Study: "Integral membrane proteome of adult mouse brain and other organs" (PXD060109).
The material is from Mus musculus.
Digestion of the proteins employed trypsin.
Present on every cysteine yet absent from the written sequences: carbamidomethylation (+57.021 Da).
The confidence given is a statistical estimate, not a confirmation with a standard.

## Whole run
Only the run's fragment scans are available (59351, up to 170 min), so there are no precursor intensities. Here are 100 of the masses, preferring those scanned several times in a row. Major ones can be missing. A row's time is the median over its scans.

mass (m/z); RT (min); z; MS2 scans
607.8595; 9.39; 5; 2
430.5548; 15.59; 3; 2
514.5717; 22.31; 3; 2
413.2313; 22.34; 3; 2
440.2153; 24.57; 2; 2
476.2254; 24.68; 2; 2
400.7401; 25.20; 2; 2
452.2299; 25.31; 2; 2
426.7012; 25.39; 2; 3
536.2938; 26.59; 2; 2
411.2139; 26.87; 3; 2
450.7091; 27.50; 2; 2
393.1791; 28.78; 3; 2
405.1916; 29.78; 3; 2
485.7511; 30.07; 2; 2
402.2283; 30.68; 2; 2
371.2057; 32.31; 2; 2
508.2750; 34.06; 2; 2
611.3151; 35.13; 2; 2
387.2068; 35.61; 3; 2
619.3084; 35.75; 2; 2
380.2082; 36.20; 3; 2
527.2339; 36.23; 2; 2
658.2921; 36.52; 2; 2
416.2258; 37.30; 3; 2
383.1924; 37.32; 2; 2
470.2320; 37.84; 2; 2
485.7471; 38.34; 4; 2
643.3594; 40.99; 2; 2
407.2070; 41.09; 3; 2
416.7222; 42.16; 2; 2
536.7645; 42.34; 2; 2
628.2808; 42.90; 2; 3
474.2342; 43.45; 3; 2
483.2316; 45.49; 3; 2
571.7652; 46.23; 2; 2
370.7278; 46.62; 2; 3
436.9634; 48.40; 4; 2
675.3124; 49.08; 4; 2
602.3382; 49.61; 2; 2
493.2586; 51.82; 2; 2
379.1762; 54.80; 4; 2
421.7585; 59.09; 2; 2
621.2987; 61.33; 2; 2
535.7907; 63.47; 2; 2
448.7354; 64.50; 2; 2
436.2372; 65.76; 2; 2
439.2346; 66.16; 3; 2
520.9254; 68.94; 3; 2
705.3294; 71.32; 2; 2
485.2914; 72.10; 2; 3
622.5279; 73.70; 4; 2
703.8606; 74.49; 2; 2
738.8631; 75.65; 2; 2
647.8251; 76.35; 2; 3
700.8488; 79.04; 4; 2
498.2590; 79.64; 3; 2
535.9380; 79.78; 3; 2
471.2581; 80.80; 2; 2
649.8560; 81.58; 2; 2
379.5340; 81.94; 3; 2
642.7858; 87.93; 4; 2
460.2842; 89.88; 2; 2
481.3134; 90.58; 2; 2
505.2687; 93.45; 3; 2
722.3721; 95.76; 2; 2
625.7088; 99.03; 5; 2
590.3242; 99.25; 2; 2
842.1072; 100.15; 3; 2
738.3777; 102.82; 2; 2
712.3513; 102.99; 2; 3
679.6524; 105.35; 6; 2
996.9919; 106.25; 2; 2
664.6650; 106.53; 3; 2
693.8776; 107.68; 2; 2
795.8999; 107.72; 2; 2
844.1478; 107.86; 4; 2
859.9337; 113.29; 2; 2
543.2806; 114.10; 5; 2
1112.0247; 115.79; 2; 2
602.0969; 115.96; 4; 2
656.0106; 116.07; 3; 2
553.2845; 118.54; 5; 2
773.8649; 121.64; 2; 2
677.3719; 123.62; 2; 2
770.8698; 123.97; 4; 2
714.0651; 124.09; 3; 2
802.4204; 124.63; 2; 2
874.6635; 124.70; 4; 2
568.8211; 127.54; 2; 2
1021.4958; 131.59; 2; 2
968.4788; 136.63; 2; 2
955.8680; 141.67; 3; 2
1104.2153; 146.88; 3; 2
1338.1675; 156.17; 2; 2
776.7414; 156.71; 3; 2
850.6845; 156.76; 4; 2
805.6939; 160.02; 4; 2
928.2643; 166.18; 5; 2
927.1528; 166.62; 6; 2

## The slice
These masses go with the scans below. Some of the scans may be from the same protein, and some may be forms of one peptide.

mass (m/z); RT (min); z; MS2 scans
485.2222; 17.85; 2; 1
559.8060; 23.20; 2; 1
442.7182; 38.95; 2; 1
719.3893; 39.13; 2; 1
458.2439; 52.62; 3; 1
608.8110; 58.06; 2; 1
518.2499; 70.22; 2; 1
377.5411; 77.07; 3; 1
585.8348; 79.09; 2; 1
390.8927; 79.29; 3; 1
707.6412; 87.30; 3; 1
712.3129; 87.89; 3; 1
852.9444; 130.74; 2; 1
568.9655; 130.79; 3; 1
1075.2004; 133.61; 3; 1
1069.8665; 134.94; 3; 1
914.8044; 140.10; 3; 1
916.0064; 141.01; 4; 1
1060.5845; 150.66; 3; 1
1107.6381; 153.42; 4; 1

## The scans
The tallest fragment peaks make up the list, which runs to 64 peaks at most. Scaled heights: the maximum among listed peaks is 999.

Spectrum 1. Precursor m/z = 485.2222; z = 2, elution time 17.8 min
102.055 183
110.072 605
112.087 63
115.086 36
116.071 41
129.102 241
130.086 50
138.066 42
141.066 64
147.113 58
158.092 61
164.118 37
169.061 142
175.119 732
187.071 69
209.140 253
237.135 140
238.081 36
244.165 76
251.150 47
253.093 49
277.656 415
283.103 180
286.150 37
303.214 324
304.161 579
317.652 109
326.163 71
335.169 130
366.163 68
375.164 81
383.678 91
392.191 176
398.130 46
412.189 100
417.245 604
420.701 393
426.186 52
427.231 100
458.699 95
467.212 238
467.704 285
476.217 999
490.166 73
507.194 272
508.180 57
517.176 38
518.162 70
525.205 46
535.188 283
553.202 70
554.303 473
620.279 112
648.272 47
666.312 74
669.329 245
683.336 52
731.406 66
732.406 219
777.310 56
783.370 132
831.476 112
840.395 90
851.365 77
Top candidate: EGNDHIER (confidence 99%)
Protein: BOS complex subunit NOMO1 (Nomo1, Q6GQT9)
Annotation: a1 = 102.055, imm H = 110.072, imm R-17 = 112.087, y1-17 = 158.092, b2-18 = 169.061, y1 = 175.119, b2 = 187.071, HI internal = 251.150, DH internal = 253.093, y4^2+ = 277.656, b3-18 = 283.103, y2-18 = 286.150, y2 = 304.161, y5-18^2+ = 326.163, y5^2+ = 335.169, y6-17^2+ = 383.678, y6^2+ = 392.191, b4-18 = 398.130, y7-17^2+ = 412.189, y3 = 417.245, y7^2+ = 420.701, parent-18^2+ = 476.217, a5 = 525.205, b5-18 = 535.188, b5 = 553.202, y4 = 554.303, b6-18 = 648.272, y5 = 669.329, b7-18 = 777.310, y6 = 783.370, y7 = 840.395

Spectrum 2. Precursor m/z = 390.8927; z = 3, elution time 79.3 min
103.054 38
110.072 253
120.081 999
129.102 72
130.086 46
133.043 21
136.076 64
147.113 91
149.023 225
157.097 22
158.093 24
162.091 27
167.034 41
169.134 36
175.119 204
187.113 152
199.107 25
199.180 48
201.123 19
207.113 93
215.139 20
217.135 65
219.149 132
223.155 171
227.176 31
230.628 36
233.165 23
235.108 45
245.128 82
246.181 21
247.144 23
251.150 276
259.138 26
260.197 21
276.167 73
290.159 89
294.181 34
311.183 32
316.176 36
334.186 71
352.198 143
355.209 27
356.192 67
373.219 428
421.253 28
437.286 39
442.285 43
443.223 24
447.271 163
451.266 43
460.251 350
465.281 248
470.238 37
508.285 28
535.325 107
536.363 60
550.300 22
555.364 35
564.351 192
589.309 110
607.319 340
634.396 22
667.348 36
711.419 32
Top candidate: HITLVFSPTR (confidence 99%)
Protein: BOS complex subunit NOMO1 (Nomo1, Q6GQT9)
Annotation: imm H = 110.072, imm F = 120.081, y1-17 = 158.093, y1 = 175.119, y3^2+ = 187.113, PT internal = 199.107, FS-28 internal = 207.113, IT internal = 215.139, VF-28 internal = 219.149, a2 = 223.155, y4^2+ = 230.628, FS internal = 235.108, VF internal = 247.144, b2 = 251.150, y2-17 = 259.138, y2 = 276.167, b3-18 = 334.186, b3 = 352.198, y3-18 = 355.209, y3-17 = 356.192, y3 = 373.219, a4 = 437.286, y4-17 = 443.223, b4-18 = 447.271, y4 = 460.251, b4 = 465.281, b5 = 564.351, y5-18 = 589.309, y5 = 607.319, b6 = 711.419

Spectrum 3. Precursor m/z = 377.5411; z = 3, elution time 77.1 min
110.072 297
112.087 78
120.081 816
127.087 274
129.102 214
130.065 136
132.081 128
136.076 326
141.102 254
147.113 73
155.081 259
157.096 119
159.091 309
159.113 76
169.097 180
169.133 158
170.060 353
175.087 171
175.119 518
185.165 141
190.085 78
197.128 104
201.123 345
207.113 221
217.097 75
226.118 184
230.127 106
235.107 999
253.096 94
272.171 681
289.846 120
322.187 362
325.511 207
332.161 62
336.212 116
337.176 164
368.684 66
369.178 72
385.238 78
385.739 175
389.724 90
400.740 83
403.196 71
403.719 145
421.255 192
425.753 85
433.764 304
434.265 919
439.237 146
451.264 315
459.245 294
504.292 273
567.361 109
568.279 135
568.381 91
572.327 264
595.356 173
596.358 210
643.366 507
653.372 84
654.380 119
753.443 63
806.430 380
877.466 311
Top candidate: VGPAYALHFR (confidence 99%)
Protein: Band 4.1-like protein 4B (Epb41l4b, Q9JMC8)
Annotation: imm H = 110.072, imm R-17 = 112.087, imm F = 120.081, a2 = 129.102, imm Y = 136.076, b2 = 157.096, y1 = 175.119, GPA internal = 226.118, y3^2+ = 230.127, y2 = 322.187, y8^3+ = 325.511, PAY internal = 332.161, PAYA internal = 403.196, y6^2+ = 403.719, y7^2+ = 439.237, y3 = 459.245, y4 = 572.327, y5 = 643.366, y6 = 806.430, y7 = 877.466

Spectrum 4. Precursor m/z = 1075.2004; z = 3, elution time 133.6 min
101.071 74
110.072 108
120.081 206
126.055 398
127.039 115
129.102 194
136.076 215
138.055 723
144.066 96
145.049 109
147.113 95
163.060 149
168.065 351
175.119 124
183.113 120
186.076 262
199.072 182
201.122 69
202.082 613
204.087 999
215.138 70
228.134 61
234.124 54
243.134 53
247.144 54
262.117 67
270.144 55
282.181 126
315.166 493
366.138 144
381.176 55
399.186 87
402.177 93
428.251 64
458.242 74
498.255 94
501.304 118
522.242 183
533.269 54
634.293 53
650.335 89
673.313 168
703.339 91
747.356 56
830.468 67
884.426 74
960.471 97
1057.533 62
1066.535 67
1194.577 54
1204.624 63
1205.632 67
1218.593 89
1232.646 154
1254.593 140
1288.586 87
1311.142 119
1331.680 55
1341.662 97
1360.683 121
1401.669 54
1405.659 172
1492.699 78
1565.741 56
Top candidate: SNLLTQDNGILTFSNLSPGQYYFKPM(ox)MK (confidence 45%); else SNLLTQDNGILTFSNLSPGQYYFKPMM(ox)K (confidence 40%)
Protein: BOS complex subunit NOMO1 (Nomo1, Q6GQT9)
Annotation under the best match: imm Q = 101.071, imm F = 120.081, y1-18 = 129.102, imm Y = 136.076, y1 = 147.113, b2 = 202.082, b3 = 315.166, b4 = 428.251, y4-64 = 458.242, y4 = 522.242, y5 = 650.335, y11^2+ = 703.339, y7 = 960.471, y11-64 = 1341.662, y11 = 1405.659, y12 = 1492.699

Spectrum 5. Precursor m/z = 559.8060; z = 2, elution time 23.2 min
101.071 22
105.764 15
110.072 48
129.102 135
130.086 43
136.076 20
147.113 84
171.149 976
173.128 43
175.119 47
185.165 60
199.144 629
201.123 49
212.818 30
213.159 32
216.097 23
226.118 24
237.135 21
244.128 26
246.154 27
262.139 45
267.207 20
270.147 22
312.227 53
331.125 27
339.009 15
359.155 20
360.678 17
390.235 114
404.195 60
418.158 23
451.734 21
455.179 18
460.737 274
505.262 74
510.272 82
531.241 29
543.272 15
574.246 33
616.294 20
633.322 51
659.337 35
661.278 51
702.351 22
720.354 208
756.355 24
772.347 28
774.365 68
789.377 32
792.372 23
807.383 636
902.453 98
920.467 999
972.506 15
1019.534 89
Top candidate: VVLSSQDKDK (confidence 99%)
Protein: BOS complex subunit NOMO1 (Nomo1, Q6GQT9)
Annotation: imm Q = 101.071, y1-18 = 129.102, y1-17 = 130.086, y1 = 147.113, a2 = 171.149, LS-28 internal = 173.128, VL-28 internal = 185.165, b2 = 199.144, LS internal = 201.123, VL internal = 213.159, SQ internal = 216.097, y2-18 = 244.128, y2 = 262.139, b3 = 312.227, SQD internal = 331.125, DKD internal = 359.155, y6^2+ = 360.678, y3 = 390.235, y7^2+ = 404.195, SSQD internal = 418.158, y8-18^2+ = 451.734, y8^2+ = 460.737, y4 = 505.262, y9^2+ = 510.272, y5-17 = 616.294, y5 = 633.322, y6 = 720.354, y7-18 = 789.377, y7 = 807.383, y8-18 = 902.453, y8 = 920.467, b9 = 972.506, y9 = 1019.534

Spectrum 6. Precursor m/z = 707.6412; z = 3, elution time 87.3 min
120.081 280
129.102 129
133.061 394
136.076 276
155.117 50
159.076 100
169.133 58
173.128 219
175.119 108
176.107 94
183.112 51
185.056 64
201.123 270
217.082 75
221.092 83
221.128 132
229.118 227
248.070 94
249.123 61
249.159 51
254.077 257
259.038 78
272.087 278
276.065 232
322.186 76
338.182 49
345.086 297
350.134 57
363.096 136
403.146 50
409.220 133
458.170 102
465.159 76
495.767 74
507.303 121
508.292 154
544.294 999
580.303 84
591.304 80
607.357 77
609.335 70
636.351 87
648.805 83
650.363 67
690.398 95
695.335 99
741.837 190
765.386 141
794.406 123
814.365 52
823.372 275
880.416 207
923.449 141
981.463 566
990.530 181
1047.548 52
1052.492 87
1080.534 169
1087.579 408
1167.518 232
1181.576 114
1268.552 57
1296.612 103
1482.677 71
Top candidate: DCSIYGEDTVTDEEGKFR (confidence 99%)
Protein: BOS complex subunit NOMO1 (Nomo1, Q6GQT9)
Annotation: imm F = 120.081, imm Y = 136.076, y1 = 175.119, a2 = 248.070, b2 = 276.065, y2 = 322.186, b3-18 = 345.086, YGE internal = 350.134, b3 = 363.096, GEDT internal = 403.146, b4-18 = 458.170, YGED internal = 465.159, y4 = 507.303, y5 = 636.351, y11^2+ = 648.805, y13^2+ = 741.837, y6 = 765.386, y14-18^2+ = 814.365, y14^2+ = 823.372, y7 = 880.416, y8 = 981.463, y9 = 1080.534, y10 = 1181.576, y11 = 1296.612, y13 = 1482.677

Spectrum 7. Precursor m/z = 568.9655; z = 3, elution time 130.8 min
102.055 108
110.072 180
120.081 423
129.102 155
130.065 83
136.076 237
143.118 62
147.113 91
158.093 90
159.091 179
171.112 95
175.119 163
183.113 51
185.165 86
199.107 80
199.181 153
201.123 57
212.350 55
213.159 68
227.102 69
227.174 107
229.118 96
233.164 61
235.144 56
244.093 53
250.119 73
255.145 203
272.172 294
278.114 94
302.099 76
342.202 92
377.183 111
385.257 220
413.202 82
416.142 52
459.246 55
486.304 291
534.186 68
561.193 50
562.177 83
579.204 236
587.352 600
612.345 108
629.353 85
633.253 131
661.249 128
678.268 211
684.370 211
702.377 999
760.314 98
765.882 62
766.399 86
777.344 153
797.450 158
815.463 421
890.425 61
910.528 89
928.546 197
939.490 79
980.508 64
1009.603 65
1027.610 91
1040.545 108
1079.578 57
Top candidate: DGENYVVLLDTTLPR (confidence 99%)
Protein: BOS complex subunit NOMO1 (Nomo1, Q6GQT9)
Annotation: imm E = 102.055, imm Y = 136.076, y1-17 = 158.093, y1 = 175.119, VL-28 internal = 185.165, LL-28 internal = 199.181, LD-28 internal = 201.123, VL internal = 213.159, LL internal = 227.174, LD internal = 229.118, y4-17^2+ = 235.144, EN internal = 244.093, NY-28 internal = 250.119, y2-17 = 255.145, y2 = 272.172, NY internal = 278.114, b3 = 302.099, LLD internal = 342.202, NYV internal = 377.183, y3 = 385.257, b4 = 416.142, y4 = 486.304, b5-18 = 561.193, b5-17 = 562.177, b5 = 579.204, y5 = 587.352, b6-17 = 661.249, b6 = 678.268, y6-18 = 684.370, y6 = 702.377, b7-17 = 760.314, b7 = 777.344, y7-18 = 797.450, y7 = 815.463, b8 = 890.425, y8-18 = 910.528, y8 = 928.546, y9-18 = 1009.603, y9 = 1027.610

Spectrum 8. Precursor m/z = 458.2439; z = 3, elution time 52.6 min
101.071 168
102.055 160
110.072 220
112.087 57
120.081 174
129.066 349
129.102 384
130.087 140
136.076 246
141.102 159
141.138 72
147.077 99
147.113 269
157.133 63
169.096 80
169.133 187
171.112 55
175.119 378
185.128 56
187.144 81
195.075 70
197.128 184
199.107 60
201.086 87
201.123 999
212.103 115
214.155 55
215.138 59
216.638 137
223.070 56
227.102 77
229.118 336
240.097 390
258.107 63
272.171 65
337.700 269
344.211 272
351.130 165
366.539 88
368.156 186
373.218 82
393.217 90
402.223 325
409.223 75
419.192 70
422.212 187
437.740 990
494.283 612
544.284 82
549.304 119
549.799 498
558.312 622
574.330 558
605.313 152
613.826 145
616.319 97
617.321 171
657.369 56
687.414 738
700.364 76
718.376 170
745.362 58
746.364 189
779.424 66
Top candidate: EQQLAEIETRR (confidence 99%)
Protein: BOS complex subunit NOMO1 (Nomo1, Q6GQT9)
Annotation: imm Q = 101.071, a1 = 102.055, imm R-17 = 112.087, y1 = 175.119, y3^2+ = 216.638, b2-18 = 240.097, b2 = 258.107, y5^2+ = 337.700, b3-18 = 368.156, y6-18^2+ = 393.217, y6^2+ = 402.223, y7^2+ = 437.740, y8^2+ = 494.283, y4-17 = 544.284, y9-18^2+ = 549.304, y9-17^2+ = 549.799, y9^2+ = 558.312, y10-17^2+ = 613.826, y5-17 = 657.369

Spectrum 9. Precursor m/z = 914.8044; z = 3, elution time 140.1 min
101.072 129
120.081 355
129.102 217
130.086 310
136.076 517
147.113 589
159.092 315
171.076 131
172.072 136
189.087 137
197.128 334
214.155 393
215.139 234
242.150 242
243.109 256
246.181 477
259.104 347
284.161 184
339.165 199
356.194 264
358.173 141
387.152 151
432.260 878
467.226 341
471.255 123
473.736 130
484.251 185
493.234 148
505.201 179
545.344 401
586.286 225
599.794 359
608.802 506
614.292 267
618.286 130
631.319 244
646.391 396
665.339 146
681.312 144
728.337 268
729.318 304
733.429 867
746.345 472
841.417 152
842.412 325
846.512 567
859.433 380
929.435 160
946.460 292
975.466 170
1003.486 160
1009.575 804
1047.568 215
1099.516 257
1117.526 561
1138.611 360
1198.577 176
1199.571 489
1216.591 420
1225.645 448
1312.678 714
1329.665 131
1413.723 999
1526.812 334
Top candidate: QINQFDLSGNVITSSEYLSTLWVK (confidence 99%)
Protein: BOS complex subunit NOMO1 (Nomo1, Q6GQT9)
Annotation: a1 = 101.072, imm F = 120.081, y1-18 = 129.102, y1-17 = 130.086, imm Y = 136.076, y1 = 147.113, imm W = 159.092, TS-18 internal = 171.076, GN internal = 172.072, TS internal = 189.087, IT-18 internal = 197.128, a2 = 214.155, IT internal = 215.139, b2 = 242.150, NQ internal = 243.109, y2 = 246.181, SGN internal = 259.104, b3-17 = 339.165, b3 = 356.194, SGNV internal = 358.173, y3 = 432.260, b4-17 = 467.226, b4 = 484.251, NQFD internal = 505.201, y4 = 545.344, b5-17 = 614.292, b5 = 631.319, y5 = 646.391, b6-18 = 728.337, b6-17 = 729.318, y6 = 733.429, b6 = 746.345, b7-18 = 841.417, b7-17 = 842.412, y7 = 846.512, b7 = 859.433, b8-17 = 929.435, b8 = 946.460, b9 = 1003.486, y8 = 1009.575, b10-18 = 1099.516, b10 = 1117.526, y9 = 1138.611, b11-18 = 1198.577, b11-17 = 1199.571, b11 = 1216.591, y10 = 1225.645, y11 = 1312.678, y12 = 1413.723, y13 = 1526.812

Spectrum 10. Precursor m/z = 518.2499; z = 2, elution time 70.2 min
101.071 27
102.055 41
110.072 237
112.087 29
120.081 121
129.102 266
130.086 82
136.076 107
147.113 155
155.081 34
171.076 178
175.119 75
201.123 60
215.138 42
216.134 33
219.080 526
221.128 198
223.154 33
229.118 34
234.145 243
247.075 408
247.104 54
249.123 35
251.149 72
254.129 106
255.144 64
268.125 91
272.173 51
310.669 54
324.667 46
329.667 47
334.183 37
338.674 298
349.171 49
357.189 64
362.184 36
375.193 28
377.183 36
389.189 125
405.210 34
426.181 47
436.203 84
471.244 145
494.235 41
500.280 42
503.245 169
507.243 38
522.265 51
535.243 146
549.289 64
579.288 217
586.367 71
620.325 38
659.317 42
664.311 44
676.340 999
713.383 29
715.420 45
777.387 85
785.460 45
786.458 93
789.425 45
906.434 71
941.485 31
Top candidate: DMLPGSYPR (confidence 99%)
Protein: NADH dehydrogenase [ubiquinone] 1 beta subcomplex subunit 8, mitochondrial (Ndufb8, Q9D6J5)
Annotation: imm R-17 = 112.087, imm Y = 136.076, PG internal = 155.081, y1 = 175.119, a2 = 219.080, b2 = 247.075, y2-17 = 255.144, y2 = 272.173, y6-18^2+ = 329.667, y6^2+ = 338.674, y4 = 522.265, y5 = 579.288, y6-17 = 659.317, y6 = 676.340, y7 = 789.425
Further peaks fit a co-eluting peptide: HLM(ox)HLELDISDSK/3 at m/z 518.59, with y1 = 147.113, y2 = 234.145, b2 = 251.149, y3 = 349.171, y4 = 436.203, b4 = 535.243, y5 = 549.289, y6 = 664.311

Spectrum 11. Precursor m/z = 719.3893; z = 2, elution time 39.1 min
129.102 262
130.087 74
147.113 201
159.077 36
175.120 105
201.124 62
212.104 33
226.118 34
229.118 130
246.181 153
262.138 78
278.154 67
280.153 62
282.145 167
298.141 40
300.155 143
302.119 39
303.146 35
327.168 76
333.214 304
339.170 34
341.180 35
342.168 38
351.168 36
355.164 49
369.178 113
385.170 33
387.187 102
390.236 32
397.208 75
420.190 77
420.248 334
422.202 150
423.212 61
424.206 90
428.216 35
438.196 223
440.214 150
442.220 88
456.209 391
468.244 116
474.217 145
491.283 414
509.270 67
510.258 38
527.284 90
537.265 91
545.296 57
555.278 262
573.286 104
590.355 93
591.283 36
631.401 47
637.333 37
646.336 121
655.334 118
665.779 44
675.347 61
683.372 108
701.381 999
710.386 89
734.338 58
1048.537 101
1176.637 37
Against scan 5, the neutral mass is about 319.17 Da heavier. Recurring here: scan 5's y1, y2 and y3. Shifted by that mass: scan 5's b3 to 631.401 (b5 here).
Top candidate: YRVVLSSQDKDK (confidence 90%)
Protein: BOS complex subunit NOMO1 (Nomo1, Q6GQT9)
Annotation: y1-18 = 129.102, y1-17 = 130.087, y1 = 147.113, y2 = 262.138, b2-17 = 303.146, y3 = 390.236, b5 = 631.401, b11-18^2+ = 637.333, b11^2+ = 646.336, parent-18^2+ = 710.386, b9 = 1048.537, b10 = 1176.637

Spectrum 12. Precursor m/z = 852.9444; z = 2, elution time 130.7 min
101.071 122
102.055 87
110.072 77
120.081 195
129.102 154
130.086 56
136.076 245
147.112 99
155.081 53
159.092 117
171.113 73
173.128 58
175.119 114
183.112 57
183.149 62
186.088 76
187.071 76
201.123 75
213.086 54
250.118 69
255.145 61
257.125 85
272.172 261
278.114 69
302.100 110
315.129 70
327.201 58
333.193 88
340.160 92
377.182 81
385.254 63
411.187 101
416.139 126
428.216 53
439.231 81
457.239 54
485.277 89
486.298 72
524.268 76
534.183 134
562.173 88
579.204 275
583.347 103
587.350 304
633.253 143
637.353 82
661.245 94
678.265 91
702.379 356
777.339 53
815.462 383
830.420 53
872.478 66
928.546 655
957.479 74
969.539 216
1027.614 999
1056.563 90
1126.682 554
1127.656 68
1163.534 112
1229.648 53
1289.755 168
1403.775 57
Same neutral mass as scan 7, in a different charge state and at about the same time. Recurring here: scan 7's y2, y3, y4, y5, y6, y7, y8 and y9.
Top candidate: DGENYVVLLDTTLPR (confidence 99%)
Protein: BOS complex subunit NOMO1 (Nomo1, Q6GQT9)
Annotation: imm E = 102.055, imm Y = 136.076, y1 = 175.119, GE internal = 187.071, NY-28 internal = 250.118, y2-17 = 255.145, y2 = 272.172, NY internal = 278.114, b3 = 302.100, NYV internal = 377.182, y3 = 385.254, b4 = 416.139, y4 = 486.298, b5-17 = 562.173, b5 = 579.204, y5 = 587.350, b6-17 = 661.245, b6 = 678.265, y6 = 702.379, b7 = 777.339, y7 = 815.462, y8 = 928.546, y9 = 1027.614, y10 = 1126.682, y11 = 1289.755, y12 = 1403.775

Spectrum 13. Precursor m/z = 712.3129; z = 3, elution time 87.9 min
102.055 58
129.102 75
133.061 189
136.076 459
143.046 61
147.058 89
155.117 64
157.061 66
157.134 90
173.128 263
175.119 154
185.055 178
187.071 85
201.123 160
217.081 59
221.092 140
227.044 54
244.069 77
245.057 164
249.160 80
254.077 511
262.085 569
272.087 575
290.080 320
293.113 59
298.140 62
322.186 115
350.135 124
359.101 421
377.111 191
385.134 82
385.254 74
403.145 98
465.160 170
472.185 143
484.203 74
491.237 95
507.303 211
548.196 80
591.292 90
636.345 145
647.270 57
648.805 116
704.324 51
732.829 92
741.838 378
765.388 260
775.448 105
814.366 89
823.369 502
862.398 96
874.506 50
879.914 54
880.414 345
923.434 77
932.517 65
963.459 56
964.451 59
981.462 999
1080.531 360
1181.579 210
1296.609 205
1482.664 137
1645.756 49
Top candidate: unassigned

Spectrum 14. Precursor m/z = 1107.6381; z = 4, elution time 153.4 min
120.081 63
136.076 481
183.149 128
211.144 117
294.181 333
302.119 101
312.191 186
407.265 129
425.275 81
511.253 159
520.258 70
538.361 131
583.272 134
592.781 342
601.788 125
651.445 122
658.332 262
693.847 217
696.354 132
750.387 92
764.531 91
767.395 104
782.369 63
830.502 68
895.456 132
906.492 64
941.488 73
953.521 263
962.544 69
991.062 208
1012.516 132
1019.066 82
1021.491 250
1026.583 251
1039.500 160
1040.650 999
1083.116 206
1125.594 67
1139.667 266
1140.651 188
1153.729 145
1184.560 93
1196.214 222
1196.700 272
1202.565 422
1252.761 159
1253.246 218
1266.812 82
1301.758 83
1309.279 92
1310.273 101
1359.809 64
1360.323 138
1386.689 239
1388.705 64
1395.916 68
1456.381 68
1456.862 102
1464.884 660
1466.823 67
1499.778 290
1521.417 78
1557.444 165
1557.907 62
Top candidate: PLEQDIAQGSYIALPLTLLLLLAGYNHDKLIPLLLQLTSR (confidence 65%); else LPEQDIAQGSYIALPLTLLLLLAGYNHDKLIPLLLQLTSR (confidence 10%); else other (confidence 25%)
Annotation under the best match: imm Y = 136.076, a2 = 183.149, b2 = 211.144, a3 = 312.191, LPLT internal = 425.275, PLTLL internal = 538.361, b5 = 583.272, PLTLLL internal = 651.445, b6 = 696.354, b7 = 767.395, y7 = 830.502, b8 = 895.456, y16^2+ = 962.544, y17^2+ = 991.062, b10-18 = 1021.491, y18^2+ = 1026.583, b10 = 1039.500, y9 = 1040.650, y19^2+ = 1083.116, y20^2+ = 1139.667, y10 = 1153.729, b11-18 = 1184.560, y21^2+ = 1196.214, b11 = 1202.565, y22^2+ = 1252.761, y11 = 1266.812, y23^2+ = 1309.279, y24^2+ = 1359.809, b13 = 1386.689, y26-17^2+ = 1456.381, y26^2+ = 1464.884, b14 = 1499.778, y27^2+ = 1521.417

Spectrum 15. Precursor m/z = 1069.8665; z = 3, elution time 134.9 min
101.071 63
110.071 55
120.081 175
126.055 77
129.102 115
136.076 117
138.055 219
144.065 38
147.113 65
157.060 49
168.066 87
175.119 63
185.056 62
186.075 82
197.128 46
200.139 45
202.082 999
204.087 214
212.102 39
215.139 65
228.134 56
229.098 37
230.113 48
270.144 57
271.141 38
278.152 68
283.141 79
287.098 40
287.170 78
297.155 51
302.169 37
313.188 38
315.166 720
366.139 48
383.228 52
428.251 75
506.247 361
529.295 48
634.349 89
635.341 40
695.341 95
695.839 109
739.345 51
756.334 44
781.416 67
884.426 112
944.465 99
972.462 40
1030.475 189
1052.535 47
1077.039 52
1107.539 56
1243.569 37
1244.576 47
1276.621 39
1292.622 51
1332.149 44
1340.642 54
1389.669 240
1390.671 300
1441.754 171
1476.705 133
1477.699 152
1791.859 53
Top candidate: SNLLTQDNGILTFSNLSPGQYYFKPMMK (confidence 99%)
Protein: BOS complex subunit NOMO1 (Nomo1, Q6GQT9)
Annotation: imm Q = 101.071, imm F = 120.081, y1-18 = 129.102, imm Y = 136.076, y1 = 147.113, b2-17 = 185.056, LT-18 internal = 197.128, NL-28 internal = 200.139, b2 = 202.082, TQ-18 internal = 212.102, LT internal = 215.139, NL internal = 228.134, TQ internal = 230.113, y2 = 278.152, PGQ internal = 283.141, DNG internal = 287.098, a3 = 287.170, b3-18 = 297.155, b3 = 315.166, b4 = 428.251, y4 = 506.247, b5 = 529.295, y5 = 634.349, y11^2+ = 695.341, y11^2+ M+1 = 695.839, PGQYYF internal = 756.334, y6 = 781.416, y7 = 944.465, y8 = 1107.539, y10 = 1292.622, y11 = 1389.669, y24^2+ = 1390.671, y12 = 1476.705, y12 M+1 = 1477.699

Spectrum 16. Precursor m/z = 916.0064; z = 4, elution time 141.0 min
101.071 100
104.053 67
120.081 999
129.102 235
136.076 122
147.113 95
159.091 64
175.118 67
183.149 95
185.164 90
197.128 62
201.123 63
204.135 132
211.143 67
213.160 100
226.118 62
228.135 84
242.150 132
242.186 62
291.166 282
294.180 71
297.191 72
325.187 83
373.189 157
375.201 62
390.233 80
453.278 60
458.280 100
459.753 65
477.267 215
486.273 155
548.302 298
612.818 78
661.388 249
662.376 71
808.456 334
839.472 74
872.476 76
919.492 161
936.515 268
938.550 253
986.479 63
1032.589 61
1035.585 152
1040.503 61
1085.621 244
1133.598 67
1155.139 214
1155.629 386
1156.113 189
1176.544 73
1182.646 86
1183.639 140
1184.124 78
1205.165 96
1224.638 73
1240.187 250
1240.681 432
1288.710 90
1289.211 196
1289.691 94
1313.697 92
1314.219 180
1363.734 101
Top candidate: AGLMLKPQVFPLTVTNRPVMDVAFVQFLASVSGK (confidence 99%)
Protein: BOS complex subunit NOMO1 (Nomo1, Q6GQT9)
Annotation: a2 = 101.071, imm M = 104.053, imm F = 120.081, y1-18 = 129.102, y1 = 147.113, PL-28 internal = 183.149, PV internal = 197.128, TV internal = 201.123, y2 = 204.135, PL internal = 211.143, PQ internal = 226.118, QV internal = 228.135, b3 = 242.150, LK internal = 242.186, y3 = 291.166, PQV internal = 325.187, b4 = 373.189, QVF internal = 375.201, y4 = 390.233, a5 = 458.280, y9-18^2+ = 459.753, y5 = 477.267, b5 = 486.273, y6 = 548.302, y7 = 661.388, y8 = 808.456, b8 = 839.472, y9-17 = 919.492, y9 = 936.515, b9 = 938.550, y10 = 1035.585, b10 = 1085.621, b21^2+ = 1155.139, y11 = 1182.646, y22^2+ = 1183.639, b23^2+ = 1240.187, b23^2+ M+1 = 1240.681, y24^2+ = 1288.710, y24^2+ M+1 = 1289.211, b24^2+ = 1313.697

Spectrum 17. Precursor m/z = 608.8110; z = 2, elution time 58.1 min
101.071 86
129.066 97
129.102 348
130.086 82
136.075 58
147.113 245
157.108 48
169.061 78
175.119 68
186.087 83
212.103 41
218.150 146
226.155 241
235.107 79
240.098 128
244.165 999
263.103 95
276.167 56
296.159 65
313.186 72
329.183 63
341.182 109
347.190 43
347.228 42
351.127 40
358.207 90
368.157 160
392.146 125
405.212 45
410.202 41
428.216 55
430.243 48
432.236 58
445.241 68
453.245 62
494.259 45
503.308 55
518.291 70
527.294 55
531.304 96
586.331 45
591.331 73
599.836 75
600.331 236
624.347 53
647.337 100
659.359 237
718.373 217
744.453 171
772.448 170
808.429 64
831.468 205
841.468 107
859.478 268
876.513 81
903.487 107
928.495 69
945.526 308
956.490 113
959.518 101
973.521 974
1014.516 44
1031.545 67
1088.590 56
Top candidate: EQQLAEIETR (confidence 90%)
Protein: BOS complex subunit NOMO1 (Nomo1, Q6GQT9)
Annotation: imm Q = 101.071, y1-18 = 157.108, y1 = 175.119, b2-18 = 240.098, y2 = 276.167, b3-18 = 368.157, y3 = 405.212, y4 = 518.291, y5 = 647.337, y6 = 718.373, y8 = 959.518
Further peaks fit a co-eluting peptide: RFQVQLSNPK/2 at m/z 608.84, with y1 = 147.113, y2 = 244.165, y3 = 358.207, b3 = 432.236, y4 = 445.241, b4 = 531.304, b5 = 659.359, b6 = 772.448, b7 = 859.478, b8 = 973.521

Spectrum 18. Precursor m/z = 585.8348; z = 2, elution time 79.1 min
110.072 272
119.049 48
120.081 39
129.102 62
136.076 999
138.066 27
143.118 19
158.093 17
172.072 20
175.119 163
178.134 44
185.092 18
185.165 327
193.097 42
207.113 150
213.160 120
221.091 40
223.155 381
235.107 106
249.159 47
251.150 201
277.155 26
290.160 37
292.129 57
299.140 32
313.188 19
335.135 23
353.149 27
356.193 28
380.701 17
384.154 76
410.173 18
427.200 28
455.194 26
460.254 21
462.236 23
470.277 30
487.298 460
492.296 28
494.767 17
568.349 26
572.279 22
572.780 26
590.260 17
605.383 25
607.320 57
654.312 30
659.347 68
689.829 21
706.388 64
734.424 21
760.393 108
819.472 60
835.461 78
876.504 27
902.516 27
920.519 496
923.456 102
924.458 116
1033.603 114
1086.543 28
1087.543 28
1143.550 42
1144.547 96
Same neutral mass as scan 2, in a different charge state and at about the same time. The peaks in common include scan 2's b2, y1, y4 and y5.
Top candidate: HITLVFSPTR (confidence 99%)
Protein: BOS complex subunit NOMO1 (Nomo1, Q6GQT9)
Annotation: imm H = 110.072, imm F = 120.081, y1-17 = 158.093, y1 = 175.119, a2 = 223.155, b2 = 251.150, y3-17 = 356.193, y4 = 460.254, y5 = 607.320, y6 = 706.388, y7 = 819.472, y8-18 = 902.516, y8 = 920.519, y9 = 1033.603
Further peaks fit a co-eluting peptide: VLYAYGYYTGDPSKR/3 at m/z 584.96, with b2 = 213.160, y4 = 487.298, y6 = 659.347, y7 = 760.393, y8 = 923.456, y10 = 1143.550

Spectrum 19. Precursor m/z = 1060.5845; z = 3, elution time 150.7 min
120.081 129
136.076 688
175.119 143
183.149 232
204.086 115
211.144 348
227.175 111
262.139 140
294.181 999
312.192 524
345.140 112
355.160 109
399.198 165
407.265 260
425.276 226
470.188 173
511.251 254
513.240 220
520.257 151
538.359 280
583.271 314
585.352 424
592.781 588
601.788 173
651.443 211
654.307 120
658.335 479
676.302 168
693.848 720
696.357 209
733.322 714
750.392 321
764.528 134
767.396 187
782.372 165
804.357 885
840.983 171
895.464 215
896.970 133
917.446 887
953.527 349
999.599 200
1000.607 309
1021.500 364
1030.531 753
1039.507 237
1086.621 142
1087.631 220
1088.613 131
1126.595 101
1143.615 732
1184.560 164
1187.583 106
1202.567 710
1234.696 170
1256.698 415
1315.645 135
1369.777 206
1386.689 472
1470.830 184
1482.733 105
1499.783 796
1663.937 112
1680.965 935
Top candidate: PLEQDIAQGSYIALPLTLLLLLAGYNHDK (confidence 55%); else LPEQDIAQGSYIALPLTLLLLLAGYNHDK (confidence 15%); else other (confidence 30%)
Annotation under the best match: imm Y = 136.076, a2 = 183.149, b2 = 211.144, LL internal = 227.175, y2 = 262.139, a3 = 312.192, y3 = 399.198, LPLT internal = 425.276, y4 = 513.240, PLTLL internal = 538.359, b5 = 583.271, PLTLLL internal = 651.443, y5 = 676.302, b6 = 696.357, y6 = 733.322, b7 = 767.396, y7 = 804.357, y15^2+ = 840.983, y8 = 917.446, b10-18 = 1021.500, y9 = 1030.531, b10 = 1039.507, y10-17 = 1126.595, y10 = 1143.615, b11-18 = 1184.560, b11 = 1202.567, y11 = 1256.698, b12 = 1315.645, y12 = 1369.777, b13 = 1386.689, y13 = 1470.830, b14-17 = 1482.733, b14 = 1499.783, y15-17 = 1663.937, y15 = 1680.965

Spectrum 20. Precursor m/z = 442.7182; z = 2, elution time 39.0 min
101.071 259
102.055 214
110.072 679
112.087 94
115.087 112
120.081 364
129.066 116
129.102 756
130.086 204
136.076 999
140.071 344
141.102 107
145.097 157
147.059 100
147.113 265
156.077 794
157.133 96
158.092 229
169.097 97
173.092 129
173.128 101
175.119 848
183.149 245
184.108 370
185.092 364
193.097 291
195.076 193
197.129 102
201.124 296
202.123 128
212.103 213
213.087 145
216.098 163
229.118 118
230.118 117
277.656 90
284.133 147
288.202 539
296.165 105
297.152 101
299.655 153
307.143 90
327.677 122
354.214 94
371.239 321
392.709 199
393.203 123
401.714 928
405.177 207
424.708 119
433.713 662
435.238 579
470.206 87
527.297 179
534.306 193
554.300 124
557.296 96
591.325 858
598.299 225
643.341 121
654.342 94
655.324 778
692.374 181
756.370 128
Top candidate: QTGYM(ox)LR (confidence 99%)
Protein: BOS complex subunit NOMO1 (Nomo1, Q6GQT9)
Annotation: a1 = 101.071, imm R-17 = 112.087, imm Y = 136.076, y1-17 = 158.092, y1 = 175.119, b2-18 = 212.103, b2-17 = 213.087, y2 = 288.202, y4^2+ = 299.655, y3-64 = 371.239, parent-18^2+ = 433.713, y3 = 435.238, y4-64 = 534.306, y5-64 = 591.325, y4 = 598.299, y5 = 655.324, y6-64 = 692.374, y6 = 756.370

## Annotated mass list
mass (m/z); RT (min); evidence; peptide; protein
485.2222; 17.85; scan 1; EGNDHIER; Nomo1
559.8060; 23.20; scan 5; VVLSSQDKDK; Nomo1
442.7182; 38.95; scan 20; QTGYM(ox)LR; Nomo1
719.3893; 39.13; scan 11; YRVVLSSQDKDK; Nomo1
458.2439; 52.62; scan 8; EQQLAEIETRR; Nomo1
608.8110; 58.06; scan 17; EQQLAEIETR; Nomo1
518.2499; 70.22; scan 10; DMLPGSYPR; Ndufb8
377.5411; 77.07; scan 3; VGPAYALHFR; Epb41l4b
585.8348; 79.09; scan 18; HITLVFSPTR; Nomo1
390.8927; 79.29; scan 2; HITLVFSPTR; Nomo1
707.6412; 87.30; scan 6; DCSIYGEDTVTDEEGKFR; Nomo1
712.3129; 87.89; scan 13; not assigned; -
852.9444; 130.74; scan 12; DGENYVVLLDTTLPR; Nomo1
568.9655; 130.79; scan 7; DGENYVVLLDTTLPR; Nomo1
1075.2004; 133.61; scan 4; SNLLTQDNGILTFSNLSPGQYYFKPM(ox)MK (site uncertain); Nomo1
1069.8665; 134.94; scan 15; SNLLTQDNGILTFSNLSPGQYYFKPMMK; Nomo1
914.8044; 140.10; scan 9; QINQFDLSGNVITSSEYLSTLWVK; Nomo1
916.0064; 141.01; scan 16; AGLMLKPQVFPLTVTNRPVMDVAFVQFLASVSGK; Nomo1
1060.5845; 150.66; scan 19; PLEQDIAQGSYIALPLTLLLLLAGYNHDK (uncertain); -
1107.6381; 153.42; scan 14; PLEQDIAQGSYIALPLTLLLLLAGYNHDKLIPLLLQLTSR (uncertain); -

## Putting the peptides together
- Scans 1, 2, 4, 5, 6, 7, 8, 9, 11, 12, 15, 16, 17, 18 and 20: 12 peptides of BOS complex subunit NOMO1 (Nomo1, Q6GQT9). These scans cover residues 421-432, 467-500, 579-585, 700-710, 896-923, 979-996, 1013-1020, 1045-1068, 1098-1112 and 1132-1141 of its 1214 residues.